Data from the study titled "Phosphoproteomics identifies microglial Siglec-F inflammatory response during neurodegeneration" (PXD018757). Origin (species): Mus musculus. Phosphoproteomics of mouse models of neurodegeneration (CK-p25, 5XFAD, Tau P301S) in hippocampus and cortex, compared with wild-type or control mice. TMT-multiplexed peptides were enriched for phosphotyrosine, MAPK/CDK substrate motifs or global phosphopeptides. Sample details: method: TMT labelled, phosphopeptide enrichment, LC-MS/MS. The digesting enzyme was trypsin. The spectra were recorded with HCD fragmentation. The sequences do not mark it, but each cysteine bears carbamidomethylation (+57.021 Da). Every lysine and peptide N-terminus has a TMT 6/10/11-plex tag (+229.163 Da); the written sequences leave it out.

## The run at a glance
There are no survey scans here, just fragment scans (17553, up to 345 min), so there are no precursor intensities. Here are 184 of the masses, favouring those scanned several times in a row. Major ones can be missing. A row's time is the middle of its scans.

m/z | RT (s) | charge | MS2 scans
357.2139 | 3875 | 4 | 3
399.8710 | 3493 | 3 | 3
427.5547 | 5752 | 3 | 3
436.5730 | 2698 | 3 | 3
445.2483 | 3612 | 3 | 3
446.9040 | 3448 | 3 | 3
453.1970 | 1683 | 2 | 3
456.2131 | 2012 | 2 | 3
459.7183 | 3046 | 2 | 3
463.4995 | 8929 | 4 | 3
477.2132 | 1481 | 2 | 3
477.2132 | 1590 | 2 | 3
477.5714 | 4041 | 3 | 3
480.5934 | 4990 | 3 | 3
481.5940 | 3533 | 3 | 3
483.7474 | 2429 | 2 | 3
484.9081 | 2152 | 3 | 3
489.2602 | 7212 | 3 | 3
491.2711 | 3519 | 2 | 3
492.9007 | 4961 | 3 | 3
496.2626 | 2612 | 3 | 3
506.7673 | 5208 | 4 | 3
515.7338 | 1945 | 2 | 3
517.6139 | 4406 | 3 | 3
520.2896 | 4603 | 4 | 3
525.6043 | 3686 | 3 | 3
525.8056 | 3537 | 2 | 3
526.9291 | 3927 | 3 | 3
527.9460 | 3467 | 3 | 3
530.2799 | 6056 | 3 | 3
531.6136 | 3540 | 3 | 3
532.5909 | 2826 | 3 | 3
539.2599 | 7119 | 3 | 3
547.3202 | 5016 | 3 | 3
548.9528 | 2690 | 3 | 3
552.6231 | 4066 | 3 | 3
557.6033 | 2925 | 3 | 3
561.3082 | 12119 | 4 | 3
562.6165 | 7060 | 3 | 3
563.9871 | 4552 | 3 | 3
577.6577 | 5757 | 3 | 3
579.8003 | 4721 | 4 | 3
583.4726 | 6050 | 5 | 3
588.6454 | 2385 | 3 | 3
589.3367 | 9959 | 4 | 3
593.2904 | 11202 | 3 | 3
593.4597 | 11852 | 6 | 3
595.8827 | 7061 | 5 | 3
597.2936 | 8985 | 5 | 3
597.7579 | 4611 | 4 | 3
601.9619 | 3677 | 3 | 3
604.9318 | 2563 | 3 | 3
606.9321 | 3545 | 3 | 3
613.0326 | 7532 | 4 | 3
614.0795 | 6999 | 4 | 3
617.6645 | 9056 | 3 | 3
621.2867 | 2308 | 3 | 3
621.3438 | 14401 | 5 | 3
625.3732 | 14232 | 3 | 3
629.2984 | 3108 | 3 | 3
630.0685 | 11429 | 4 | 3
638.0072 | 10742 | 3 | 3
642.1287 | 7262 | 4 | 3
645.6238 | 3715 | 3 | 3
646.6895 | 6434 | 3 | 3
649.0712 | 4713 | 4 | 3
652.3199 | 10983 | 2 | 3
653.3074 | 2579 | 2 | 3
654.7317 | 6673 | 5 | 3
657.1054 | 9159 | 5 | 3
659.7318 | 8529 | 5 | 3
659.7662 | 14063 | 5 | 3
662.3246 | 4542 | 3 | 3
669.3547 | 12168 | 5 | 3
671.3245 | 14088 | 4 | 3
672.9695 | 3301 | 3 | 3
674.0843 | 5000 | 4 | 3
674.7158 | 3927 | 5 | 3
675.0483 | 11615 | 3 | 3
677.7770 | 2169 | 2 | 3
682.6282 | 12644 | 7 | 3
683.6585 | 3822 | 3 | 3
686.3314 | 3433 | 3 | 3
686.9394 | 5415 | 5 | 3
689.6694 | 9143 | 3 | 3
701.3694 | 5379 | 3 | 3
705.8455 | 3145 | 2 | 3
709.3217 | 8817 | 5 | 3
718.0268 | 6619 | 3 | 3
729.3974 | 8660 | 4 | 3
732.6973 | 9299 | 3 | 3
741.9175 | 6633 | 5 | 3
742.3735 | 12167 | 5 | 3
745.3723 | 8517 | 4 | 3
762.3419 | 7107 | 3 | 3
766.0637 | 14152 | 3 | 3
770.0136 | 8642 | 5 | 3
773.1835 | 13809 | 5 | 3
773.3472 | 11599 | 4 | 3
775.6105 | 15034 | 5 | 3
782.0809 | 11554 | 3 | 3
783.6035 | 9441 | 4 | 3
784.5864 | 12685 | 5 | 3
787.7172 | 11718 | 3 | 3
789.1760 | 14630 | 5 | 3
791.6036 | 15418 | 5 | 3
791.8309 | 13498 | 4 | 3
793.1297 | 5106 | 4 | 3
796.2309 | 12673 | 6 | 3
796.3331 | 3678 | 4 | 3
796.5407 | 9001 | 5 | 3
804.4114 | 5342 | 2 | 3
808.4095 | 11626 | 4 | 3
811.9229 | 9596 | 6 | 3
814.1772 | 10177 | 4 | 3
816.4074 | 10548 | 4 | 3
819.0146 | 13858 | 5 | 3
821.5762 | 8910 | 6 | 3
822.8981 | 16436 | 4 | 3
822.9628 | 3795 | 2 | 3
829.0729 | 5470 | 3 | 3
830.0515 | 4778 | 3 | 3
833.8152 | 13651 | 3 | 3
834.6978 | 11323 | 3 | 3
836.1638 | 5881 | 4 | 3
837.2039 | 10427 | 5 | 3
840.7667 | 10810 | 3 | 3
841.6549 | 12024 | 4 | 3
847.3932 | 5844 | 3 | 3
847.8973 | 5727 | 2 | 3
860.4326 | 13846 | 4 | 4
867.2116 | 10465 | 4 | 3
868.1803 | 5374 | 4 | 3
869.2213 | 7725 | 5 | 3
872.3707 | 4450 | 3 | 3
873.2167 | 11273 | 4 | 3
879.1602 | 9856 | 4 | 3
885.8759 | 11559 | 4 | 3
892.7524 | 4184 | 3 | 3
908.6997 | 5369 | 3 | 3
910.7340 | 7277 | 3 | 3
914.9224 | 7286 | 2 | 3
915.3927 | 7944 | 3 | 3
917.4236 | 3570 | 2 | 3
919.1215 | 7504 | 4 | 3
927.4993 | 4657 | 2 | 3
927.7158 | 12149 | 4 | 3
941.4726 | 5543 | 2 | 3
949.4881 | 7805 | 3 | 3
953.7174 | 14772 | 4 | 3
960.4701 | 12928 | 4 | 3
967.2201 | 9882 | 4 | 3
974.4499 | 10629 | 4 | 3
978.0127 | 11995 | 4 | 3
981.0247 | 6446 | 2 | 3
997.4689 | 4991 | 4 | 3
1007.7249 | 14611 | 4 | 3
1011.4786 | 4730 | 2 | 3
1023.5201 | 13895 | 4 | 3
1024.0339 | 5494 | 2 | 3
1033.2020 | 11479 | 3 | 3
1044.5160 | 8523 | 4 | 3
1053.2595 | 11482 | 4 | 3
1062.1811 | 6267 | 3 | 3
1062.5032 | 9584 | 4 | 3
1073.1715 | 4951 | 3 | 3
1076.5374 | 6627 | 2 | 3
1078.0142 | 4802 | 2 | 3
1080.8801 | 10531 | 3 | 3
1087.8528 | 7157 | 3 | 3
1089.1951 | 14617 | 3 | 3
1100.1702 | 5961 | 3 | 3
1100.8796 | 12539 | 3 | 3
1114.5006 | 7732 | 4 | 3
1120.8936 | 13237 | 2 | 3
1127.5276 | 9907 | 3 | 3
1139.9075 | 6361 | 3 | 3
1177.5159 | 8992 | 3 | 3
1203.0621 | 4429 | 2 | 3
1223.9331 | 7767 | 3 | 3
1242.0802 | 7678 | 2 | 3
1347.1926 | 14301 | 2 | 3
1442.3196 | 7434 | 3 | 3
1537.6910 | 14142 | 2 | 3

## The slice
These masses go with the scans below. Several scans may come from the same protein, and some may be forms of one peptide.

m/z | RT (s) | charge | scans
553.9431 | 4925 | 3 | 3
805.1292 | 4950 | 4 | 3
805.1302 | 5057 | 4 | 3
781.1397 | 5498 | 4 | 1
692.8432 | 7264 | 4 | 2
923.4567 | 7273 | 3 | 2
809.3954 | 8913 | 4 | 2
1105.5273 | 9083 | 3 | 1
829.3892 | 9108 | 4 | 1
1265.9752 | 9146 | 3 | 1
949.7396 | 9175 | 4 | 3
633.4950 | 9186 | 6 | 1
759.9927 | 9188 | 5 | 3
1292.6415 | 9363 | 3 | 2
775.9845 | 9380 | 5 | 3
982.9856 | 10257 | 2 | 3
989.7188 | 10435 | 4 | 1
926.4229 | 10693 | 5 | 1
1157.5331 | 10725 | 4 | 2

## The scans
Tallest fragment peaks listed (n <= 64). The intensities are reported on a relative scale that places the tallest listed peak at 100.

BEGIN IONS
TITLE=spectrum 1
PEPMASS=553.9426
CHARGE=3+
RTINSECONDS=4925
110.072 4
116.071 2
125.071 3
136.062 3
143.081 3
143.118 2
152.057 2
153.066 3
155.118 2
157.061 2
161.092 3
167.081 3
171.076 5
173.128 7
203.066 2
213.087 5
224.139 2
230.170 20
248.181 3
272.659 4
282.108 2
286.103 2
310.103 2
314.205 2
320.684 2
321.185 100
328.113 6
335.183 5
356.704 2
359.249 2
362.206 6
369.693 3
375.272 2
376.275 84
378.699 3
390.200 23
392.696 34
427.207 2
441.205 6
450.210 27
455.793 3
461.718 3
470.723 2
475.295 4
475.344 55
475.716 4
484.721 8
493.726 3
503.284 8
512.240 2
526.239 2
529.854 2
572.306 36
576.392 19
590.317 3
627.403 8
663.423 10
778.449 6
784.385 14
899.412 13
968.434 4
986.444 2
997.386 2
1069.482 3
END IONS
Candidate peptides: {"CLS(ph)PDDSTVK": 0.99}
What each peak is:
internal DS: 203.066
internal PD: 213.087
whole tag: 230.170
internal PDD: 328.113
y1-NH3: 359.249
a1: 362.206
y1: 376.275
b1: 390.200
y2: 475.344
b2: 503.284
b3-H3PO4: 572.306
y3: 576.392
y4: 663.423
y5: 778.449
b5-H3PO4: 784.385
b6-H3PO4: 899.412
b7-H3PO4: 986.444
b6: 997.386

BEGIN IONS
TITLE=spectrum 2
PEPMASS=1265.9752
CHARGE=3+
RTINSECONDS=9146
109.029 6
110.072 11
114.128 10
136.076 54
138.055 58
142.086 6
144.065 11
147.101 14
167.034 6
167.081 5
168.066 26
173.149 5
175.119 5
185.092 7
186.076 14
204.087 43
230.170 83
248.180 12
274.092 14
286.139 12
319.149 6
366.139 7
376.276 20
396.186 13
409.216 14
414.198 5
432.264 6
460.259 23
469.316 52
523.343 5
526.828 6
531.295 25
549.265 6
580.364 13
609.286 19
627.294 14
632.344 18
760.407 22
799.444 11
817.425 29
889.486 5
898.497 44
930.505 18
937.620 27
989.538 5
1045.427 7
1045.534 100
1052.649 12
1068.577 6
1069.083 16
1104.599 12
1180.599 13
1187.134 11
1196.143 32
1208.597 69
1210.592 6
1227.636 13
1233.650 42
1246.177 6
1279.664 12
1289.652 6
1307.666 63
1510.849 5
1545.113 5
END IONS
Candidate peptides: {"TEATQGLDYVPSAGTIS(ph)PTSSLEEDKGFK": 0.80, "TEATQGLDYVPSAGT(ph)ISPTSSLEEDKGFK": 0.10}
Positional isomers that this scan does not fully resolve.
What each peak is (best match):
immonium Y: 136.076
internal PS-H2O: 167.081
internal PS: 185.092
whole tag: 230.170
internal GLD: 286.139
y1: 376.276
internal QGLD: 414.198
a2: 432.264
b2: 460.259
y4 2+: 469.316
y2: 523.343
y5 2+: 526.828
b3: 531.295
y3: 580.364
b4: 632.344
b5: 760.407
y10 2+: 799.444
b6: 817.425
y12-H2O 2+: 889.486
y12 2+: 898.497
b7: 930.505
y4: 937.620
y14-H3PO4 2+: 989.538
b8: 1045.534
y5: 1052.649
y16-H3PO4 2+: 1068.577
a9: 1180.599
y19-H3PO4 2+: 1196.143
b9: 1208.597
a10: 1279.664
b10-H2O: 1289.652
b10: 1307.666
y9: 1510.849

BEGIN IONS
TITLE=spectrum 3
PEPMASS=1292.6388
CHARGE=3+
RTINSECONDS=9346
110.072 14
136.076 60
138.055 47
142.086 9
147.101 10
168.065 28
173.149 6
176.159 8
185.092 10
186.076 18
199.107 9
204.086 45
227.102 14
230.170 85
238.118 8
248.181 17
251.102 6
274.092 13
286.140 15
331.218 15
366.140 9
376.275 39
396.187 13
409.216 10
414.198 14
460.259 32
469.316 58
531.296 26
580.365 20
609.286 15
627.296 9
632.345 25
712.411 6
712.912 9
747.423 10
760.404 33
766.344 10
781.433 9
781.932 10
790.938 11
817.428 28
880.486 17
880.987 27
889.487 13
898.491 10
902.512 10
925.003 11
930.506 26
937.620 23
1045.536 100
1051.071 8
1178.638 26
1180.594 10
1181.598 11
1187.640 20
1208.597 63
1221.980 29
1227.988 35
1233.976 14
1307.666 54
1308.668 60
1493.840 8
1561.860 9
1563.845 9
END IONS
Candidate peptides: {"TEATQGLDYVPSAGTIS(ph)PTSS(ph)LEEDKGFK": 0.20, "TEATQGLDYVPSAGTIS(ph)PTS(ph)SLEEDKGFK": 0.15, "TEATQGLDYVPS(ph)AGTIS(ph)PTSSLEEDKGFK": 0.15, "TEATQGLDYVPSAGTIS(ph)PT(ph)SSLEEDKGFK": 0.10}
Positional isomers that this scan does not fully resolve.
What each peak is (best match):
immonium Y: 136.076
internal PS: 185.092
internal PT: 199.107
whole tag: 230.170
internal GLD: 286.140
b1: 331.218
y1: 376.275
internal QGLD: 414.198
b2: 460.259
y4 2+: 469.316
b3: 531.296
y3: 580.365
b4: 632.345
y8 2+: 712.411
y8 2+ iso1: 712.912
b5: 760.404
b6: 817.428
y12-H3PO4 2+: 889.487
a7: 902.512
b7: 930.506
y4: 937.620
b8: 1045.536
b9: 1208.597
b10: 1307.666
b10 iso1: 1308.668

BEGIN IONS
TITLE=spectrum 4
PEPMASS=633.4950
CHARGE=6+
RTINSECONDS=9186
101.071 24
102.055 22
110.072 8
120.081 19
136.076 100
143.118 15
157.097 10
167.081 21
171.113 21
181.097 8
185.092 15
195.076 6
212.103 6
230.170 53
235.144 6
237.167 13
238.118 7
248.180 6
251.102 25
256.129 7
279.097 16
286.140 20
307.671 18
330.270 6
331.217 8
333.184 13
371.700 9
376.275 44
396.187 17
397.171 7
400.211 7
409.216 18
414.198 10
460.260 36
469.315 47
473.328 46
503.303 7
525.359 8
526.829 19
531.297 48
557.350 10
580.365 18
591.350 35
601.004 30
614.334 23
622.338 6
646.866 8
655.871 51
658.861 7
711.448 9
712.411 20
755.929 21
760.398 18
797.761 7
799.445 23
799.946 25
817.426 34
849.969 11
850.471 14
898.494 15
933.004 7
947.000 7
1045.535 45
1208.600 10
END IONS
Candidate peptides: {"TEATQGLDYVPSAGTIS(ph)PTSSLEEDKGFK": 0.90}
What each peak is:
immonium Q: 101.071
immonium E: 102.055
immonium F: 120.081
immonium Y: 136.076
internal GL-CO: 143.118
internal PS-CO: 157.097
internal PS-H2O: 167.081
internal GL: 171.113
internal PS: 185.092
whole tag: 230.170
internal PSA-H2O: 238.118
internal DY-CO: 251.102
internal PSA: 256.129
internal DY: 279.097
internal GLD: 286.140
b1: 331.217
y1: 376.275
internal QGLD: 414.198
b2: 460.260
y4 2+: 469.315
a3: 503.303
y5 2+: 526.829
b3: 531.297
y3: 580.365
y6 2+: 591.350
b4-H2O: 614.334
y7-H2O 2+: 646.866
y7 2+: 655.871
y8 2+: 712.411
y9 2+: 755.929
b5: 760.398
y10 2+: 799.445
y10 2+ iso1: 799.946
b6: 817.426
y11 2+: 849.969
y11 2+ iso1: 850.471
y12 2+: 898.494
y13-H3PO4 2+: 933.004
b8: 1045.535
b9: 1208.600

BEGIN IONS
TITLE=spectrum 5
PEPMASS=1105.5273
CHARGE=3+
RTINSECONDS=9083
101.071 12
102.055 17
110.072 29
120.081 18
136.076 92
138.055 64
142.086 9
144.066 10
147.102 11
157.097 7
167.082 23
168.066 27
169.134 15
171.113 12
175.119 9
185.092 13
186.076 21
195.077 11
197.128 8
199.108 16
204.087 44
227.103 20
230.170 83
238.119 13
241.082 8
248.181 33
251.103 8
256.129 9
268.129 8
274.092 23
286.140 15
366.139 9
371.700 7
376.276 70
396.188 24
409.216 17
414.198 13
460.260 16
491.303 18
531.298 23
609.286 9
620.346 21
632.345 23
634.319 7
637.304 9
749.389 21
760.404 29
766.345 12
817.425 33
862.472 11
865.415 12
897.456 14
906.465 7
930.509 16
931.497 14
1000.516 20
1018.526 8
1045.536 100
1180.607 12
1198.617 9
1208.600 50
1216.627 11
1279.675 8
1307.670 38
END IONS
Against scan 4, this peptide measures about 481.37 Da lighter. Recurring here: that scan's b2, b3, b5, b6, b8, b9 and y1.
Candidate peptides: {"TEATQGLDYVPSAGTIS(ph)PTSS(ph)LEEDK": 0.75, "TEATQGLDYVPS(ph)AGTISPTSS(ph)LEEDK": 0.10, "TEATQGLDYVPSAGT(ph)ISPTSS(ph)LEEDK": 0.05, "TEATQGLDYVPSAGTIS(ph)PTS(ph)SLEEDK": 0.05}
Positional isomers that this scan does not fully resolve.
What each peak is (best match):
immonium Q: 101.071
immonium E: 102.055
immonium Y: 136.076
internal PS-CO: 157.097
internal PS-H2O: 167.082
internal VP-CO: 169.134
internal GL: 171.113
internal PS: 185.092
internal VP: 197.128
internal PT: 199.108
whole tag: 230.170
internal PSA-H2O: 238.119
internal PSA: 256.129
internal GLD: 286.140
y1: 376.276
internal QGLD: 414.198
b2: 460.260
y2: 491.303
b3: 531.298
y3: 620.346
b4: 632.345
y4: 749.389
b5: 760.404
b6: 817.425
y5: 862.472
b7: 930.509
y6-H3PO4: 931.497
y7-H3PO4: 1018.526
b8: 1045.536
a9: 1180.607
b9: 1208.600
y9-H3PO4: 1216.627
a10: 1279.675
b10: 1307.670

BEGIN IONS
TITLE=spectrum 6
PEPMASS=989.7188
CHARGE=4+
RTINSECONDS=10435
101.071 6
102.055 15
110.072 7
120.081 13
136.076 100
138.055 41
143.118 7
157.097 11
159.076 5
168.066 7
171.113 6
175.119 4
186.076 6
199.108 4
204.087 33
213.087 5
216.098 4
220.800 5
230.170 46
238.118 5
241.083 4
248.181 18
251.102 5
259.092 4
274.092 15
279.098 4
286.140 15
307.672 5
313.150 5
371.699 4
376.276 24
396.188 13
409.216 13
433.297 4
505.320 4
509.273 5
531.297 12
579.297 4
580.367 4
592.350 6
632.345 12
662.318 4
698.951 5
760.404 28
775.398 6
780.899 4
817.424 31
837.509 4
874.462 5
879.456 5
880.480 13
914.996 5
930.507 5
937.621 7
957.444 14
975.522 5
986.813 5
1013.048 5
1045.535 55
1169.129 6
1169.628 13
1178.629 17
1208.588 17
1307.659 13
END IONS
Candidate peptides: {"TEATQGLDYVPS(ph)AGT(ph)IS(ph)PTSSLEEDKGFK": 0.10, "TEATQGLDYVPS(ph)AGTIS(ph)PTS(ph)SLEEDKGFK": 0.10, "TEATQGLDYVPSAGTIS(ph)PTS(ph)S(ph)LEEDKGFK": 0.10, "TEATQGLDYVPS(ph)AGTIS(ph)PTSS(ph)LEEDKGFK": 0.10}
Positional isomers that this scan does not fully resolve.
What each peak is (best match):
immonium Q: 101.071
immonium E: 102.055
immonium F: 120.081
immonium Y: 136.076
internal GL-CO: 143.118
internal GL: 171.113
internal PT: 199.108
whole tag: 230.170
internal EE-H2O: 241.083
internal DY-CO: 251.102
internal EE: 259.092
internal DY: 279.098
internal GLD: 286.140
y1: 376.276
b3: 531.297
y3: 580.367
b4: 632.345
b5: 760.404
b6: 817.424
b7: 930.507
y4: 937.621
b8: 1045.535
b9: 1208.588
b10: 1307.659

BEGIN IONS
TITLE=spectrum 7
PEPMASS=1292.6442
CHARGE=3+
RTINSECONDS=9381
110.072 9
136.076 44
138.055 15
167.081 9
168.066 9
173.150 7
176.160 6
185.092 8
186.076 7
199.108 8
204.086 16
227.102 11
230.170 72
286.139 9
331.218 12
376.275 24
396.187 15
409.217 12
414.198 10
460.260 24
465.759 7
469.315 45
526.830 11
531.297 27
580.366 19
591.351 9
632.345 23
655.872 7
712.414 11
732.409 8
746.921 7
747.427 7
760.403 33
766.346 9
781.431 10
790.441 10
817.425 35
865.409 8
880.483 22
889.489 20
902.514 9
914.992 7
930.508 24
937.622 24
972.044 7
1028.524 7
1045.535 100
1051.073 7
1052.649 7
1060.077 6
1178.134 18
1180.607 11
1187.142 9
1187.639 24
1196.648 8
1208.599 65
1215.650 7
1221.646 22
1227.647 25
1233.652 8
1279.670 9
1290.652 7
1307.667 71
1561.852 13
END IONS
Compared with scan 4, this peptide measures about 79.98 Da heavier. The peaks in common include that scan's b9, y1, y3, y4 2+, y5 2+, y6 2+, y7 2+ and y8 2+.
Candidate peptides: {"TEATQGLDYVPSAGTIS(ph)PTSS(ph)LEEDKGFK": 0.55, "TEATQGLDYVPS(ph)AGTISPTSS(ph)LEEDKGFK": 0.15, "TEATQGLDYVPSAGT(ph)ISPTSS(ph)LEEDKGFK": 0.10, "TEATQGLDYVPSAGTIS(ph)PTS(ph)SLEEDKGFK": 0.10}
Positional isomers that this scan does not fully resolve.
What each peak is (best match):
immonium Y: 136.076
internal PS-H2O: 167.081
internal PS: 185.092
internal PT: 199.108
whole tag: 230.170
internal GLD: 286.139
b1: 331.218
y1: 376.275
internal QGLD: 414.198
b2: 460.260
y4 2+: 469.315
y5 2+: 526.830
b3: 531.297
y3: 580.366
y6 2+: 591.351
b4: 632.345
y7 2+: 655.872
y8 2+: 712.414
a5: 732.409
y9-H3PO4 2+: 746.921
y9-H3PO4 2+ iso1: 747.427
b5: 760.403
y10-H3PO4 2+: 790.441
b6: 817.425
y12-H3PO4 2+: 889.489
a7: 902.514
b7: 930.508
y4: 937.622
b8: 1045.535
y5: 1052.649
a9: 1180.607
b9: 1208.599
a10: 1279.670
b10-NH3: 1290.652
b10: 1307.667

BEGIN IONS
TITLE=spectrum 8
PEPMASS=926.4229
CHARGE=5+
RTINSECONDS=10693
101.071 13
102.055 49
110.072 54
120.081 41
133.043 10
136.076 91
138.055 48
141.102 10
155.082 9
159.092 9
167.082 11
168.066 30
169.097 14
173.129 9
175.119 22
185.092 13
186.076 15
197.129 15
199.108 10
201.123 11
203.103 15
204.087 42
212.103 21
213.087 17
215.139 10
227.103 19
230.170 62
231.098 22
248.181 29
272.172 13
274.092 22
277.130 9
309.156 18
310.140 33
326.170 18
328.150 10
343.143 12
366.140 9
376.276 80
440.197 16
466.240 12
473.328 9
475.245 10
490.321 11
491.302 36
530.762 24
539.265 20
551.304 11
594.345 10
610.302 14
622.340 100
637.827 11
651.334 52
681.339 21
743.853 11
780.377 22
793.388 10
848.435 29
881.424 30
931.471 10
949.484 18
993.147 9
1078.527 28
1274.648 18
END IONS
Candidate peptides: {"TYGAPETELT(ph)YPPNMVAAPLAEEEHVSSATS(ph)ITECDK selected as M+1": 0.20, "TYGAPETELT(ph)YPPNMVAAPLAEEEHVS(ph)SATSITECDK selected as M+1": 0.15, "TYGAPETELT(ph)YPPNMVAAPLAEEEHVSS(ph)ATSITECDK selected as M+1": 0.15, "TYGAPETELT(ph)YPPNMVAAPLAEEEHVSSAT(ph)SITECDK selected as M+1": 0.10}
Positional isomers that this scan does not fully resolve.
What each peak is (best match):
immonium E: 102.055
immonium H: 110.072
immonium C(cam): 133.043
immonium Y: 136.076
internal AP-CO: 141.102
internal AP: 169.097
internal IT-H2O: 197.129
internal PE-CO: 199.108
internal ET-CO: 203.103
internal PN: 212.103
internal ET-H2O: 213.087
internal IT: 215.139
internal PE: 227.103
whole tag: 230.170
internal ET: 231.098
internal PPN: 309.156
internal PET-H2O: 310.140
y3 2+: 326.170
internal PET: 328.150
internal PNM: 343.143
y1: 376.276
internal PPNM: 440.197
y2: 491.302
internal PPNMV: 539.265
b3: 551.304
a4: 594.345
internal PPNMVA: 610.302
b4: 622.340
y3: 651.334
y4: 780.377
b6: 848.435
y5: 881.424
b7-H2O: 931.471
b7: 949.484
b8: 1078.527
b10-H3PO4: 1274.648

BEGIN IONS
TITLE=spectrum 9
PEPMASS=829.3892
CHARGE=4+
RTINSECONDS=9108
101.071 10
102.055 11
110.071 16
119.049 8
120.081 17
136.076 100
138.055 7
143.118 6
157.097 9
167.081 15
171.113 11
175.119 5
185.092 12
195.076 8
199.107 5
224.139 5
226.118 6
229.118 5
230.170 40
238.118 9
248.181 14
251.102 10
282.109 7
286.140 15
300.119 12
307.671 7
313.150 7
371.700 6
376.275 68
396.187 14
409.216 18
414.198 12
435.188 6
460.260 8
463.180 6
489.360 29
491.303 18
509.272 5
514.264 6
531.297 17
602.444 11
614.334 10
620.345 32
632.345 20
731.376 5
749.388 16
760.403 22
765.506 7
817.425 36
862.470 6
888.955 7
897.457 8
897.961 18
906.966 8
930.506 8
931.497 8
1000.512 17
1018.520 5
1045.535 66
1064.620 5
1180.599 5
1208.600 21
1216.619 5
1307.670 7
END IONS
Relative to scan 4, the neutral mass is about 481.40 Da lighter. Shared peaks include scan 4's b2, b3, b5, b6, b8, b9 and y1.
Candidate peptides: {"TEATQGLDYVPSAGTIS(ph)PTSS(ph)LEEDK": 0.65, "TEATQGLDYVPSAGTIS(ph)PTS(ph)SLEEDK": 0.10, "TEATQGLDYVPS(ph)AGTISPTSS(ph)LEEDK": 0.10, "TEATQGLDYVPSAGT(ph)ISPTSS(ph)LEEDK": 0.05}
Positional isomers that this scan does not fully resolve.
What each peak is (best match):
immonium Q: 101.071
immonium E: 102.055
immonium Y: 136.076
internal GL-CO: 143.118
internal PS-CO: 157.097
internal PS-H2O: 167.081
internal GL: 171.113
internal PS: 185.092
internal PT: 199.107
internal LD: 229.118
whole tag: 230.170
internal GLD: 286.140
internal PSAG: 313.150
y1: 376.275
internal QGLD: 414.198
b2: 460.260
y2: 491.303
b3: 531.297
b4-H2O: 614.334
y3: 620.345
b4: 632.345
y4-H2O: 731.376
y4: 749.388
b5: 760.403
b6: 817.425
y5: 862.470
b7: 930.506
y6-H3PO4: 931.497
y7-H3PO4: 1018.520
b8: 1045.535
a9: 1180.599
b9: 1208.600
y9-H3PO4: 1216.619
b10: 1307.670

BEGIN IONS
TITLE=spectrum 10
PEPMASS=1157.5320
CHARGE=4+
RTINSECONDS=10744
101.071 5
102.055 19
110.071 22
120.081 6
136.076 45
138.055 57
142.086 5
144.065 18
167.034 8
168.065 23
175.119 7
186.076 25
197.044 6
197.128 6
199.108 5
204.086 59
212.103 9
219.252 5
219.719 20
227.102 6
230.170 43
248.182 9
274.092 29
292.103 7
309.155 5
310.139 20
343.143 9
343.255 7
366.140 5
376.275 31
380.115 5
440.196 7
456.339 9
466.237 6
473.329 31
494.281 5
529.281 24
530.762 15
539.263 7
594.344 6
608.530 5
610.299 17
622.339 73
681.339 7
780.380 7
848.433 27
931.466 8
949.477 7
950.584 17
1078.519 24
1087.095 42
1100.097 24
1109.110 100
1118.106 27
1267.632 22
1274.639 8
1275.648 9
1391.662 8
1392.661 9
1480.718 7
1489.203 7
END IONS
Candidate peptides: {"TYGAPETELT(ph)YPPNMVAAPLAEEEHVSSATS(ph)ITECDK": 0.05, "TYGAPETELT(ph)YPPNMVAAPLAEEEHVSSATSIT(ph)ECDK": 0.05, "TYGAPETELTYPPNMVAAPLAEEEHVS(ph)SATS(ph)ITECDK": 0.05, "TYGAPETELTYPPNMVAAPLAEEEHVS(ph)SATSIT(ph)ECDK": 0.05}
Positional isomers that this scan does not fully resolve.
What each peak is (best match):
immonium E: 102.055
immonium H: 110.071
immonium Y: 136.076
whole tag: 230.170
internal PPN: 309.155
internal PNM: 343.143
y1: 376.275
internal PPNM: 440.196
b2: 494.281
internal PPNMV: 539.263
a4: 594.344
internal PPNMVA: 610.299
b4: 622.339
y4: 780.380
b6: 848.433
b7-H2O: 931.466
b7: 949.477
b8: 1078.519
b10-H3PO4: 1274.639
b10-H3PO4 iso1: 1275.648
y25-H2O 2+: 1489.203

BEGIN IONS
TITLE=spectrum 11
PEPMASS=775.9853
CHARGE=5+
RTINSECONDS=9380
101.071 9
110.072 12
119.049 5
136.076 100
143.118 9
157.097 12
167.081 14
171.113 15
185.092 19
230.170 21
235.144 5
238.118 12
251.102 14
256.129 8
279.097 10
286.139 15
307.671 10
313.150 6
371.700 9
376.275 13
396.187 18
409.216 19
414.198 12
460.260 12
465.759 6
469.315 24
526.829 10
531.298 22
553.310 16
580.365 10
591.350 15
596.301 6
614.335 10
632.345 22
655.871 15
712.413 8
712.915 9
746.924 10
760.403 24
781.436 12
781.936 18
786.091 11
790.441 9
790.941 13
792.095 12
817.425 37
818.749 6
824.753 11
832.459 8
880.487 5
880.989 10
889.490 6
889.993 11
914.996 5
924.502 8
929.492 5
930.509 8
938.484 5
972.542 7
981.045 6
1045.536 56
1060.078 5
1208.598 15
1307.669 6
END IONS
Relative to scan 4, this peptide measures about 79.96 Da heavier. The peaks in common include that scan's b9, y1, y3, y4 2+, y5 2+, y6 2+, y7 2+ and y8 2+. Moved by the same mass, divided by the ion's charge: that scan's y12 2+ to 938.484.
Candidate peptides: {"TEATQGLDYVPSAGTIS(ph)PTSS(ph)LEEDKGFK": 0.70, "TEATQGLDYVPS(ph)AGTISPTSS(ph)LEEDKGFK": 0.10, "TEATQGLDYVPSAGT(ph)ISPTSS(ph)LEEDKGFK": 0.05, "TEATQGLDYVPSAGTIS(ph)PTS(ph)SLEEDKGFK": 0.05}
Positional isomers that this scan does not fully resolve.
What each peak is (best match):
immonium Q: 101.071
immonium Y: 136.076
internal GL-CO: 143.118
internal PS-CO: 157.097
internal PS-H2O: 167.081
internal GL: 171.113
internal PS: 185.092
whole tag: 230.170
internal PSA-H2O: 238.118
internal DY-CO: 251.102
internal PSA: 256.129
internal DY: 279.097
internal GLD: 286.139
internal PSAG: 313.150
y1: 376.275
internal QGLD: 414.198
b2: 460.260
y4 2+: 469.315
y5 2+: 526.829
b3: 531.298
y3: 580.365
y6 2+: 591.350
b4-H2O: 614.335
b4: 632.345
y7 2+: 655.871
y8 2+: 712.413
y8 2+ iso1: 712.915
y9-H3PO4 2+: 746.924
b5: 760.403
y10-H3PO4 2+: 790.441
y10-H3PO4 2+ iso1: 790.941
b6: 817.425
y12-H3PO4 2+: 889.490
y12-H3PO4 2+ iso1: 889.993
b7: 930.509
y12 2+: 938.484
b8: 1045.536
b9: 1208.598
b10: 1307.669

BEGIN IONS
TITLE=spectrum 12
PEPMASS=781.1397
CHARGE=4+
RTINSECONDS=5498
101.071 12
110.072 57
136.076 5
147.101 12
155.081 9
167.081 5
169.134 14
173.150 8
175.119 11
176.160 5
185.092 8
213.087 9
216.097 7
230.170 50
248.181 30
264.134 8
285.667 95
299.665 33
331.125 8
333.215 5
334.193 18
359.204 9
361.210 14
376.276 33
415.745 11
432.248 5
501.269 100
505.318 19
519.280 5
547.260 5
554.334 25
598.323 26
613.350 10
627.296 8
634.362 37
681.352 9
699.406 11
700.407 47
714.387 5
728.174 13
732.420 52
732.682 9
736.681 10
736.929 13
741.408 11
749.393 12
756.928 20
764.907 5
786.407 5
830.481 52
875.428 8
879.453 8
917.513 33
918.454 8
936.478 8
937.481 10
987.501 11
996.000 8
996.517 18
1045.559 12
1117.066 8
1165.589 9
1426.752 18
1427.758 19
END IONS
Candidate peptides: {"MAS(ph)PPPSGPPSAAHTPFHQSPVEEK": 0.90}
What each peak is:
immonium Q: 101.071
immonium H: 110.072
whole tag: 230.170
a1: 333.215
b1: 361.210
y1: 376.276
y5 2+: 415.745
b2: 432.248
b3-H3PO4: 501.269
y2: 505.318
b4-H3PO4: 598.323
y3: 634.362
y5: 830.481
b7-H3PO4: 879.453
y6: 917.513
b8-H3PO4: 936.478
b8-H3PO4 iso1: 937.481
y16-NH3 2+: 987.501
y10: 1426.752
y10 iso1: 1427.758

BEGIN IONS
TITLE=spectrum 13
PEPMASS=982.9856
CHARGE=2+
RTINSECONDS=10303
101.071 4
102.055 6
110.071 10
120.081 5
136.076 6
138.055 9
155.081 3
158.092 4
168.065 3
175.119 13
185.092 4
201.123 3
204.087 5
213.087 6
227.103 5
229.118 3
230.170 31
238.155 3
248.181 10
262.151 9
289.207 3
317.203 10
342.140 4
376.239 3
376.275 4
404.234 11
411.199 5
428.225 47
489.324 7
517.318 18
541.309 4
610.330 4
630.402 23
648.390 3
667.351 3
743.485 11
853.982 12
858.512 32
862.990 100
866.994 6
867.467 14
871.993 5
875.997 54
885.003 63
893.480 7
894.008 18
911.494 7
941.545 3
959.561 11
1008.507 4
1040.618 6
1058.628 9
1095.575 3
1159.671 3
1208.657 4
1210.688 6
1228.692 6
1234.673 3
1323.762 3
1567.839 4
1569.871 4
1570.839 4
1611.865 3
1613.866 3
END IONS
Candidate peptides: {"SSLLLDTVTS(ph)IPS(ph)SR": 0.90, "SSLLLDTVTS(ph)IPSS(ph)R": 0.05}
Positional isomers that this scan does not fully resolve.
What each peak is (best match):
y1-NH3: 158.092
y1: 175.119
whole tag: 230.170
y2: 262.151
a1: 289.207
b1: 317.203
a2: 376.239
b2: 404.234
y4-H3PO4: 428.225
a3: 489.324
b3: 517.318
y5-H3PO4: 541.309
b4: 630.402
b5: 743.485
b6: 858.512
b7-H2O: 941.545
b7: 959.561
b8-H2O: 1040.618
b8: 1058.628
b9: 1159.671
b10-H3PO4: 1228.692

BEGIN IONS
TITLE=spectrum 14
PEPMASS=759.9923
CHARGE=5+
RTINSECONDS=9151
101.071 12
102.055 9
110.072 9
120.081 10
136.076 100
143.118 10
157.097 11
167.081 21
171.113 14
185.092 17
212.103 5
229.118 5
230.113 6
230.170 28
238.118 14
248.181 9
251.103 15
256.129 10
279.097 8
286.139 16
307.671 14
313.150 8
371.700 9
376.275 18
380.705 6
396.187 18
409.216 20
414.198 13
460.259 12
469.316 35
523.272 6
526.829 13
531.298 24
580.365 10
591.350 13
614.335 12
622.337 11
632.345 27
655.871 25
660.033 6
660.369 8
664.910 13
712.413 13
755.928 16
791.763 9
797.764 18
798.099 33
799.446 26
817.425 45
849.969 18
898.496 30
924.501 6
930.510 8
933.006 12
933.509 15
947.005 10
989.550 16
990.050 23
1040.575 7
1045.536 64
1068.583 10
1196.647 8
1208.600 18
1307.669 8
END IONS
The same neutral mass as scan 4, in a different charge state. Shared peaks include scan 4's y5 2+, y6 2+, y7 2+, y8 2+, y9 2+, y10 2+, y11 2+ and y12 2+.
Candidate peptides: {"TEATQGLDYVPSAGTIS(ph)PTSSLEEDKGFK": 0.98}
What each peak is:
immonium Q: 101.071
immonium E: 102.055
immonium F: 120.081
immonium Y: 136.076
internal GL-CO: 143.118
internal PS-CO: 157.097
internal PS-H2O: 167.081
internal GL: 171.113
internal PS: 185.092
internal TQ-H2O: 212.103
internal LD: 229.118
internal TQ: 230.113
whole tag: 230.170
internal PSA-H2O: 238.118
internal DY-CO: 251.103
internal PSA: 256.129
internal DY: 279.097
internal GLD: 286.139
internal PSAG: 313.150
y1: 376.275
internal QGLD: 414.198
b2: 460.259
y4 2+: 469.316
y5 2+: 526.829
b3: 531.298
y3: 580.365
y6 2+: 591.350
b4-H2O: 614.335
b4: 632.345
y7 2+: 655.871
y8 2+: 712.413
y9 2+: 755.928
y10 2+: 799.446
b6: 817.425
y11 2+: 849.969
y12 2+: 898.496
b7: 930.510
y13-H3PO4 2+: 933.006
y13-H3PO4 2+ iso1: 933.509
y14-H3PO4 2+: 989.550
y14-H3PO4 2+ iso1: 990.050
b8: 1045.536
y16-H3PO4 2+: 1068.583
b9: 1208.600
b10: 1307.669

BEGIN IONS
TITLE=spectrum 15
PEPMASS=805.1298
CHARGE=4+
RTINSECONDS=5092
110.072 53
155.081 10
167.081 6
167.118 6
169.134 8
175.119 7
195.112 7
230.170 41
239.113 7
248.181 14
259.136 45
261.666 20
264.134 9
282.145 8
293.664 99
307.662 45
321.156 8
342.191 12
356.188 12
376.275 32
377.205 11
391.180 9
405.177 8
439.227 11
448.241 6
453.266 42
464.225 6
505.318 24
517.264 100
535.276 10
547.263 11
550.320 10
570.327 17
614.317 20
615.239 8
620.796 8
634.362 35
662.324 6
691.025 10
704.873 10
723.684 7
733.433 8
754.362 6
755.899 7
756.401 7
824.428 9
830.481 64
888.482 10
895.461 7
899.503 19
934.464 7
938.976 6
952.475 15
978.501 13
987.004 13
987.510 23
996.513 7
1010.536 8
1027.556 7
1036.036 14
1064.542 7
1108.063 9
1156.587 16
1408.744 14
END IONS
Relative to scan 12, the neutral mass is about 95.96 Da heavier. Recurring here: scan 12's y1, y2, y3 and y5.
Candidate peptides: {"M(ox)AS(ph)PPPSGPPSAAHTPFHQS(ph)PVEEK": 0.99}
What each peak is:
immonium H: 110.072
whole tag: 230.170
internal PPS-H2O: 264.134
internal PPS: 282.145
y1: 376.275
b1: 377.205
b2: 448.241
internal PSAAH: 464.225
y2: 505.318
b3-H3PO4: 517.264
b4-H3PO4: 614.317
b3: 615.239
y3: 634.362
y10-H3PO4 2+: 704.873
y4: 733.433
y5: 830.481
b7-H3PO4: 895.461
y6-H3PO4: 899.503
b8-H3PO4: 952.475
y16-H3PO4 2+: 987.004
y16-H3PO4 2+ iso1: 987.510
y7-H3PO4: 1027.556
y10-H3PO4: 1408.744

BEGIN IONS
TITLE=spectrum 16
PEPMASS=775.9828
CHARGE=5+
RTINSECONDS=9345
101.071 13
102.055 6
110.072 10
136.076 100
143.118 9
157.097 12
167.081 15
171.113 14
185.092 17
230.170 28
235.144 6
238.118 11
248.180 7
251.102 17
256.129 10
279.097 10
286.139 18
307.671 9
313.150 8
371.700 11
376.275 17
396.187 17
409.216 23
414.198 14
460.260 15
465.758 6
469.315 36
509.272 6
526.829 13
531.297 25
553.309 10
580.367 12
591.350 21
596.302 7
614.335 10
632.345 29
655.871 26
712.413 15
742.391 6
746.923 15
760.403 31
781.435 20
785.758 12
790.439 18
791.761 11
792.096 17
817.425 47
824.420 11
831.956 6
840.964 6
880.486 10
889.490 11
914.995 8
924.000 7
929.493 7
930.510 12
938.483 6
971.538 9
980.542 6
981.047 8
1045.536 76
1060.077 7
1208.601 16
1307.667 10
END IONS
Relative to scan 4, this peptide measures about 79.95 Da heavier. Recurring here: scan 4's b9, y1, y3, y4 2+, y5 2+, y6 2+, y7 2+ and y8 2+. Moved by the same mass, divided by the ion's charge: that scan's y12 2+ to 938.483.
Candidate peptides: {"TEATQGLDYVPSAGTIS(ph)PTSS(ph)LEEDKGFK": 0.70, "TEATQGLDYVPS(ph)AGTISPTSS(ph)LEEDKGFK": 0.10, "TEATQGLDYVPSAGT(ph)ISPTSS(ph)LEEDKGFK": 0.05, "TEATQGLDYVPSAGTIS(ph)PTS(ph)SLEEDKGFK": 0.05}
Positional isomers that this scan does not fully resolve.
What each peak is (best match):
immonium Q: 101.071
immonium E: 102.055
immonium Y: 136.076
internal GL-CO: 143.118
internal PS-CO: 157.097
internal PS-H2O: 167.081
internal GL: 171.113
internal PS: 185.092
whole tag: 230.170
internal PSA-H2O: 238.118
internal DY-CO: 251.102
internal PSA: 256.129
internal DY: 279.097
internal GLD: 286.139
internal PSAG: 313.150
y1: 376.275
internal QGLD: 414.198
b2: 460.260
y4 2+: 469.315
y5 2+: 526.829
b3: 531.297
y3: 580.367
y6 2+: 591.350
b4-H2O: 614.335
b4: 632.345
y7 2+: 655.871
y8 2+: 712.413
b5-H2O: 742.391
y9-H3PO4 2+: 746.923
b5: 760.403
y10-H3PO4 2+: 790.439
b6: 817.425
y11-H3PO4 2+: 840.964
y12-H3PO4 2+: 889.490
b7: 930.510
y12 2+: 938.483
b8: 1045.536
b9: 1208.601
b10: 1307.667

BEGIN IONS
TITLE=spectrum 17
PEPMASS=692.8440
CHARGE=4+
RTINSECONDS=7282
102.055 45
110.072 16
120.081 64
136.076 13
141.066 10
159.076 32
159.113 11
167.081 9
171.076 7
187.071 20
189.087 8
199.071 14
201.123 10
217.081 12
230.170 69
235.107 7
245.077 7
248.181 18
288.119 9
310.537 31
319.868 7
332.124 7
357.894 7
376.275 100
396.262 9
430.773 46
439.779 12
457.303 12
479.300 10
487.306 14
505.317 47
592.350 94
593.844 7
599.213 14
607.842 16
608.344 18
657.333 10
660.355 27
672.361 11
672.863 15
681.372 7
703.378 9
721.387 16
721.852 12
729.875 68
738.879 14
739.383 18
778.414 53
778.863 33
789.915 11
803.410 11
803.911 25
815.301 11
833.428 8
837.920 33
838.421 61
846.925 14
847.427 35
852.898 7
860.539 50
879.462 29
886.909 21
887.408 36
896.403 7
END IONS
Candidate peptides: {"GFKS(ph)PPCEDFSVTGESEK": 0.99}
What each peak is:
immonium E: 102.055
immonium F: 120.081
internal TG-H2O: 141.066
internal TG: 159.076
internal GE: 187.071
internal ES-CO: 189.087
internal ES-H2O: 199.071
internal VT: 201.123
internal ES: 217.081
whole tag: 230.170
internal FS: 235.107
internal ED: 245.077
internal TGE: 288.119
y1: 376.275
b3 2+: 396.262
b4-H3PO4 2+: 430.773
b5-H3PO4 2+: 479.300
y2-H2O: 487.306
y2: 505.317
y3: 592.350
internal PPCED: 599.213
b7-H3PO4 2+: 607.842
b7-H3PO4 2+ iso1: 608.344
b8-H3PO4 2+: 672.361
b8-H3PO4 2+ iso1: 672.863
y4-H2O: 703.378
y4: 721.387
b9-H3PO4 2+: 729.875
y5: 778.414
b9 2+: 778.863
b10-H3PO4 2+: 803.410
b11-H3PO4 2+: 846.925
b4-H3PO4: 860.539
y6: 879.462
b11-H2O 2+: 886.909
b11-NH3 2+: 887.408

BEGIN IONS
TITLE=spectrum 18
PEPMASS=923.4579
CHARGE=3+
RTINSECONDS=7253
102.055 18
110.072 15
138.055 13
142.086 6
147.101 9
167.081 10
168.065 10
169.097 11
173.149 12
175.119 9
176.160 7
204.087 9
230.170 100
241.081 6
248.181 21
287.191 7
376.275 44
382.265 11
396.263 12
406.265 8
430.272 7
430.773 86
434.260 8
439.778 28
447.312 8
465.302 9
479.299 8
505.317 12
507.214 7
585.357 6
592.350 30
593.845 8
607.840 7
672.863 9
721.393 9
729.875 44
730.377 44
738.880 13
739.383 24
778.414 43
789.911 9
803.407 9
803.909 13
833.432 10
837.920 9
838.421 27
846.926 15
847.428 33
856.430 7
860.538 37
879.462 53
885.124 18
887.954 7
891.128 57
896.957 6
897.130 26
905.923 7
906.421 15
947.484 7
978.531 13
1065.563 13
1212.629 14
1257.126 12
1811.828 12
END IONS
The same neutral mass as scan 17, at another charge and at about the same time. Shared peaks include scan 17's b3 2+, y1, y2, y3, y4, y5 and y6.
Candidate peptides: {"GFKS(ph)PPCEDFSVTGESEK": 0.99}
What each peak is:
immonium E: 102.055
whole tag: 230.170
b1: 287.191
y1: 376.275
b3 2+: 396.263
a2: 406.265
b4-H3PO4 2+: 430.773
b2: 434.260
b5-H3PO4 2+: 479.299
y2: 505.317
y3: 592.350
b7-H3PO4 2+: 607.840
y4: 721.393
b9-H3PO4 2+: 729.875
b9-H3PO4 2+ iso1: 730.377
y5: 778.414
b10-H3PO4 2+: 803.407
b10-H3PO4 2+ iso1: 803.909
b11-H3PO4 2+: 846.926
b4-H3PO4: 860.538
y6: 879.462
y14 2+: 905.923
y14 2+ iso1: 906.421
y7: 978.531
y8: 1065.563
y9: 1212.629

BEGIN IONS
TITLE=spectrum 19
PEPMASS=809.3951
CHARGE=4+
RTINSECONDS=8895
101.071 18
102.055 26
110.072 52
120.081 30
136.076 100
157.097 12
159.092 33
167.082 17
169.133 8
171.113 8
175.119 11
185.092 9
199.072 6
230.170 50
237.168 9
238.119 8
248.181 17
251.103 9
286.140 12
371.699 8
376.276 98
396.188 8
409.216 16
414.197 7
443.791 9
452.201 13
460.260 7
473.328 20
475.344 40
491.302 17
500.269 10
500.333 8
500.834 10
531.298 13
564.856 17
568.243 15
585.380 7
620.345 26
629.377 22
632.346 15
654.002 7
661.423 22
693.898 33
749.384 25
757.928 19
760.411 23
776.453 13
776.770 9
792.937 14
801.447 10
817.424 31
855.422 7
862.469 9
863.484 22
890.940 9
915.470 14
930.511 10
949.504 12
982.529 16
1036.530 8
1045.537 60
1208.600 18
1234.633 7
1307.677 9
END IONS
Relative to scan 14, the neutral mass is about 561.37 Da lighter. The peaks in common include that scan's b3, b4, b6, b7, b8, b9, b10 and y1.
Candidate peptides: {"TEATQGLDYVPSAGTIS(ph)PTSSLEEDK": 0.65, "TEATQGLDYVPS(ph)AGTISPTSSLEEDK": 0.20, "TEATQGLDYVPSAGT(ph)ISPTSSLEEDK": 0.10}
Positional isomers that this scan does not fully resolve.
What each peak is (best match):
immonium Q: 101.071
immonium E: 102.055
immonium Y: 136.076
internal PS-CO: 157.097
internal PS-H2O: 167.082
internal GL: 171.113
internal PS: 185.092
whole tag: 230.170
internal GLD: 286.140
y1: 376.276
internal QGLD: 414.197
b2: 460.260
y2: 491.302
b3: 531.298
y3: 620.345
b4: 632.346
y4: 749.384
b5: 760.411
b6: 817.424
y5: 862.469
y16-H3PO4 2+: 915.470
b7: 930.511
y6: 949.504
y7: 1036.530
b8: 1045.537
b9: 1208.600
y9: 1234.633
b10: 1307.677

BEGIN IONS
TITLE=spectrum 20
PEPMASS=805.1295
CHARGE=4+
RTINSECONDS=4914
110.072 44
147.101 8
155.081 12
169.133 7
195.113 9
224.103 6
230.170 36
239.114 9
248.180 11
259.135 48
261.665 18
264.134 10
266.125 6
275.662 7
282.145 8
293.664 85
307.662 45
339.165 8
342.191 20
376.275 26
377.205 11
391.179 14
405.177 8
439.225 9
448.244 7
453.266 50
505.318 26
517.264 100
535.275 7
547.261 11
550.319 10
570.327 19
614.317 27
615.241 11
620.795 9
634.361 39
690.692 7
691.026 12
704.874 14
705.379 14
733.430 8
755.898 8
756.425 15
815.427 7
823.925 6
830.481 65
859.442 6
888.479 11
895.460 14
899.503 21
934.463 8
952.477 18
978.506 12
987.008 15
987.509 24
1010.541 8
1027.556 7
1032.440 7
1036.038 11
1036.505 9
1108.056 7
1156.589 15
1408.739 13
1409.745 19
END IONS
The same precursor as scan 15, but 3 min earlier. Shared peaks include scan 15's b1, b2, b3, y1, y2, y3, y4 and y5.
Candidate peptides: {"M(ox)AS(ph)PPPSGPPSAAHTPFHQS(ph)PVEEK": 0.99}
What each peak is:
immonium H: 110.072
internal GP: 155.081
internal PP: 195.113
whole tag: 230.170
internal HT: 239.114
internal PPS-H2O: 264.134
internal HQ: 266.125
internal PPS: 282.145
internal PPSG: 339.165
y1: 376.275
b1: 377.205
b2: 448.244
y2: 505.318
b3-H3PO4: 517.264
b4-H3PO4: 614.317
b3: 615.241
y3: 634.361
y10-H3PO4 2+: 704.874
y10-H3PO4 2+ iso1: 705.379
y4: 733.430
y12-H3PO4 2+: 823.925
y5: 830.481
y13-H3PO4 2+: 859.442
b7-H3PO4: 895.460
y6-H3PO4: 899.503
b8-H3PO4: 952.477
y16-H3PO4 2+: 987.008
y16-H3PO4 2+ iso1: 987.509
y7-H3PO4: 1027.556
b8-H2O: 1032.440
y10-H3PO4: 1408.739
y10-H3PO4 iso1: 1409.745

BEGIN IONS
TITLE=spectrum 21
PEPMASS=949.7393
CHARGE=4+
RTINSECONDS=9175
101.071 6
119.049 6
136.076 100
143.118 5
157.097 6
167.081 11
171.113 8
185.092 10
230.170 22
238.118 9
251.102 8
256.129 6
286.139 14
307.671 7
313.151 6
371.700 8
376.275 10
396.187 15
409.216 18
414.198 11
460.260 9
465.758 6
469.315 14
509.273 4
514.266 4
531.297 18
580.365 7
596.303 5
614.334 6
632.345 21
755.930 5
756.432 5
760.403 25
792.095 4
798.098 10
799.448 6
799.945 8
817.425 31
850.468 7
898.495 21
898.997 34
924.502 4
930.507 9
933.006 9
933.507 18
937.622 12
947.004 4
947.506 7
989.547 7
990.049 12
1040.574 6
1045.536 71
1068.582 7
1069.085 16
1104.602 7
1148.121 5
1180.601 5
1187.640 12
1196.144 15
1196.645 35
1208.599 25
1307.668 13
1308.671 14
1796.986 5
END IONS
Same neutral mass as scan 4, at another charge and at about the same time. The peaks in common include that scan's b8, b9, y1, y3, y4 2+, y9 2+, y10 2+ and y12 2+.
Candidate peptides: {"TEATQGLDYVPSAGTIS(ph)PTSSLEEDKGFK": 0.98}
What each peak is:
immonium Q: 101.071
immonium Y: 136.076
internal GL-CO: 143.118
internal PS-CO: 157.097
internal PS-H2O: 167.081
internal GL: 171.113
internal PS: 185.092
whole tag: 230.170
internal PSA-H2O: 238.118
internal PSA: 256.129
internal GLD: 286.139
internal PSAG: 313.151
y1: 376.275
internal QGLD: 414.198
b2: 460.260
y4 2+: 469.315
b3: 531.297
y3: 580.365
b4-H2O: 614.334
b4: 632.345
y9 2+: 755.930
y9 2+ iso1: 756.432
b5: 760.403
y10 2+: 799.448
y10 2+ iso1: 799.945
b6: 817.425
y12 2+: 898.495
y12 2+ iso1: 898.997
b7: 930.507
y13-H3PO4 2+: 933.006
y13-H3PO4 2+ iso1: 933.507
y4: 937.622
y14-H3PO4 2+: 989.547
y14-H3PO4 2+ iso1: 990.049
b8: 1045.536
y16-H3PO4 2+: 1068.582
y16-H3PO4 2+ iso1: 1069.085
a9: 1180.601
y19-H3PO4 2+: 1196.144
y19-H3PO4 2+ iso1: 1196.645
b9: 1208.599
b10: 1307.668
b10 iso1: 1308.671

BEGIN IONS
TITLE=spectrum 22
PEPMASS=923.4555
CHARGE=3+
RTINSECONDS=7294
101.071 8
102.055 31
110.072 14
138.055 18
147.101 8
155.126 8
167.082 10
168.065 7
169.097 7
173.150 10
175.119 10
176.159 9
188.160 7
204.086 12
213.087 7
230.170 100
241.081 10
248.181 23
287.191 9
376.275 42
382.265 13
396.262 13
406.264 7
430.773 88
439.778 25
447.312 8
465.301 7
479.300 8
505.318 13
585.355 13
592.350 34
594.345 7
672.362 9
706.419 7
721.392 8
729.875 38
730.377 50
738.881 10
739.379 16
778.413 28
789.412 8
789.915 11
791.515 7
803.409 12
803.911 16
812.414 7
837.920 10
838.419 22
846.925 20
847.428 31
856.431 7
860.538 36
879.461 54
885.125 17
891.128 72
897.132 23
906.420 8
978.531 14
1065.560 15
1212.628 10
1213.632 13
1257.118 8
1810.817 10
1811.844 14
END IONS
Same neutral mass as scan 17, at another charge and at about the same time. Recurring here: scan 17's b3 2+, y1, y2, y3, y4, y5 and y6.
Candidate peptides: {"GFKS(ph)PPCEDFSVTGESEK": 0.99}
What each peak is:
immonium E: 102.055
whole tag: 230.170
b1: 287.191
y1: 376.275
b3 2+: 396.262
a2: 406.264
b4-H3PO4 2+: 430.773
b5-H3PO4 2+: 479.300
y2: 505.318
y3: 592.350
b8-H3PO4 2+: 672.362
y4: 721.392
b9-H3PO4 2+: 729.875
b9-H3PO4 2+ iso1: 730.377
y5: 778.413
b3: 791.515
b10-H3PO4 2+: 803.409
b10-H3PO4 2+ iso1: 803.911
b11-H3PO4 2+: 846.925
b11-H3PO4 2+ iso1: 847.428
b4-H3PO4: 860.538
y6: 879.461
y7: 978.531
y8: 1065.560
y9: 1212.628
y9 iso1: 1213.632

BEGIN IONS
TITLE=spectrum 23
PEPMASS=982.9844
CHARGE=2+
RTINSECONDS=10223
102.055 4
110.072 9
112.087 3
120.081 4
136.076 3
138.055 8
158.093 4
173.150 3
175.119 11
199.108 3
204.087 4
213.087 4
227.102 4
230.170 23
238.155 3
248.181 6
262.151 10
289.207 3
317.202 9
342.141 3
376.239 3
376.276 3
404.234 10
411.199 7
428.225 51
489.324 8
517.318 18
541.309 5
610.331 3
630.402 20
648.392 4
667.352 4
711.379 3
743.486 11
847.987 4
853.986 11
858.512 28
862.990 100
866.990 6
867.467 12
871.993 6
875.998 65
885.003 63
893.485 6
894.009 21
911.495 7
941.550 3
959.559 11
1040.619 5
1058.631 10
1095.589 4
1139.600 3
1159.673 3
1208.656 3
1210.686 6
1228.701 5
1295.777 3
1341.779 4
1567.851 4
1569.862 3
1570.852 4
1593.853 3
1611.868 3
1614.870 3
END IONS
The same precursor as scan 13. The peaks in common include that scan's b4, b5, b6, b7, b8, b9, y1 and y2.
Candidate peptides: {"SSLLLDTVTS(ph)IPS(ph)SR": 0.95}
What each peak is:
immonium R-NH3: 112.087
y1-NH3: 158.093
y1: 175.119
whole tag: 230.170
y2: 262.151
a1: 289.207
b1: 317.202
a2: 376.239
b2: 404.234
y4-H3PO4: 428.225
a3: 489.324
b3: 517.318
y5-H3PO4: 541.309
b4: 630.402
b5: 743.486
b6: 858.512
b7-H2O: 941.550
b7: 959.559
b8-H2O: 1040.619
b8: 1058.631
b9: 1159.673
b10-H3PO4: 1228.701
b11-H3PO4: 1341.779

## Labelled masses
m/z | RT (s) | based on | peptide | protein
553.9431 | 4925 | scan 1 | CLS(ph)PDDSTVK | Map1a
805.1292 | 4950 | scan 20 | M(ox)AS(ph)PPPSGPPSAAHTPFHQS(ph)PVEEK | Map1a
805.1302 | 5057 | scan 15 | M(ox)AS(ph)PPPSGPPSAAHTPFHQS(ph)PVEEK | Map1a
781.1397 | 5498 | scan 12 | MAS(ph)PPPSGPPSAAHTPFHQSPVEEK | Map1a
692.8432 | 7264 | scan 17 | GFKS(ph)PPCEDFSVTGESEK | Map1a
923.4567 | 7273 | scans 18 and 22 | GFKS(ph)PPCEDFSVTGESEK | Map1a
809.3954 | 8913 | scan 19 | TEATQGLDYVPSAGTIS(ph)PTSSLEEDK (site uncertain) | Map1a
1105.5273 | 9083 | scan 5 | TEATQGLDYVPSAGTIS(ph)PTSS(ph)LEEDK (site uncertain) | Map1a
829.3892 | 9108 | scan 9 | TEATQGLDYVPSAGTIS(ph)PTSS(ph)LEEDK (site uncertain) | Map1a
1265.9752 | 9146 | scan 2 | TEATQGLDYVPSAGTIS(ph)PTSSLEEDKGFK (site uncertain) | Map1a
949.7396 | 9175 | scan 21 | TEATQGLDYVPSAGTIS(ph)PTSSLEEDKGFK | Map1a
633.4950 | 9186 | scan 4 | TEATQGLDYVPSAGTIS(ph)PTSSLEEDKGFK | Map1a
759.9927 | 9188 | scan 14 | TEATQGLDYVPSAGTIS(ph)PTSSLEEDKGFK | Map1a
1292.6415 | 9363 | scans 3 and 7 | TEATQGLDYVPSAGTIS(ph)PTSS(ph)LEEDKGFK (site uncertain) | Map1a
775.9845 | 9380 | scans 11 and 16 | TEATQGLDYVPSAGTIS(ph)PTSS(ph)LEEDKGFK (site uncertain) | Map1a
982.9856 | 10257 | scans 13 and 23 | SSLLLDTVTS(ph)IPS(ph)SR | Map1a
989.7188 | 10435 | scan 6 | TEATQGLDYVPS(ph)AGT(ph)IS(ph)PTSSLEEDKGFK (only a guess) | Map1a, if the peptide is right
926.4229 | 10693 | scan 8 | TYGAPETELT(ph)YPPNMVAAPLAEEEHVSSATS(ph)ITECDK selected as M+1 (only a guess) | Map1a, if the peptide is right
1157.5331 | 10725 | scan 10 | TYGAPETELT(ph)YPPNMVAAPLAEEEHVSSATS(ph)ITECDK (only a guess) | Map1a, if the peptide is right

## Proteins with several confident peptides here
- Scans 1, 2, 4, 5, 7, 9, 11, 12, 13, 14, 15, 16, 17, 18, 19, 20, 21, 22 and 23: 6 peptides of Microtubule-associated protein 1A (Map1a, Q9QYR6). These scans cover residues 864-922 and 979-1013 of its 2776 residues. Scans 3, 6, 8 and 10 may belong here too.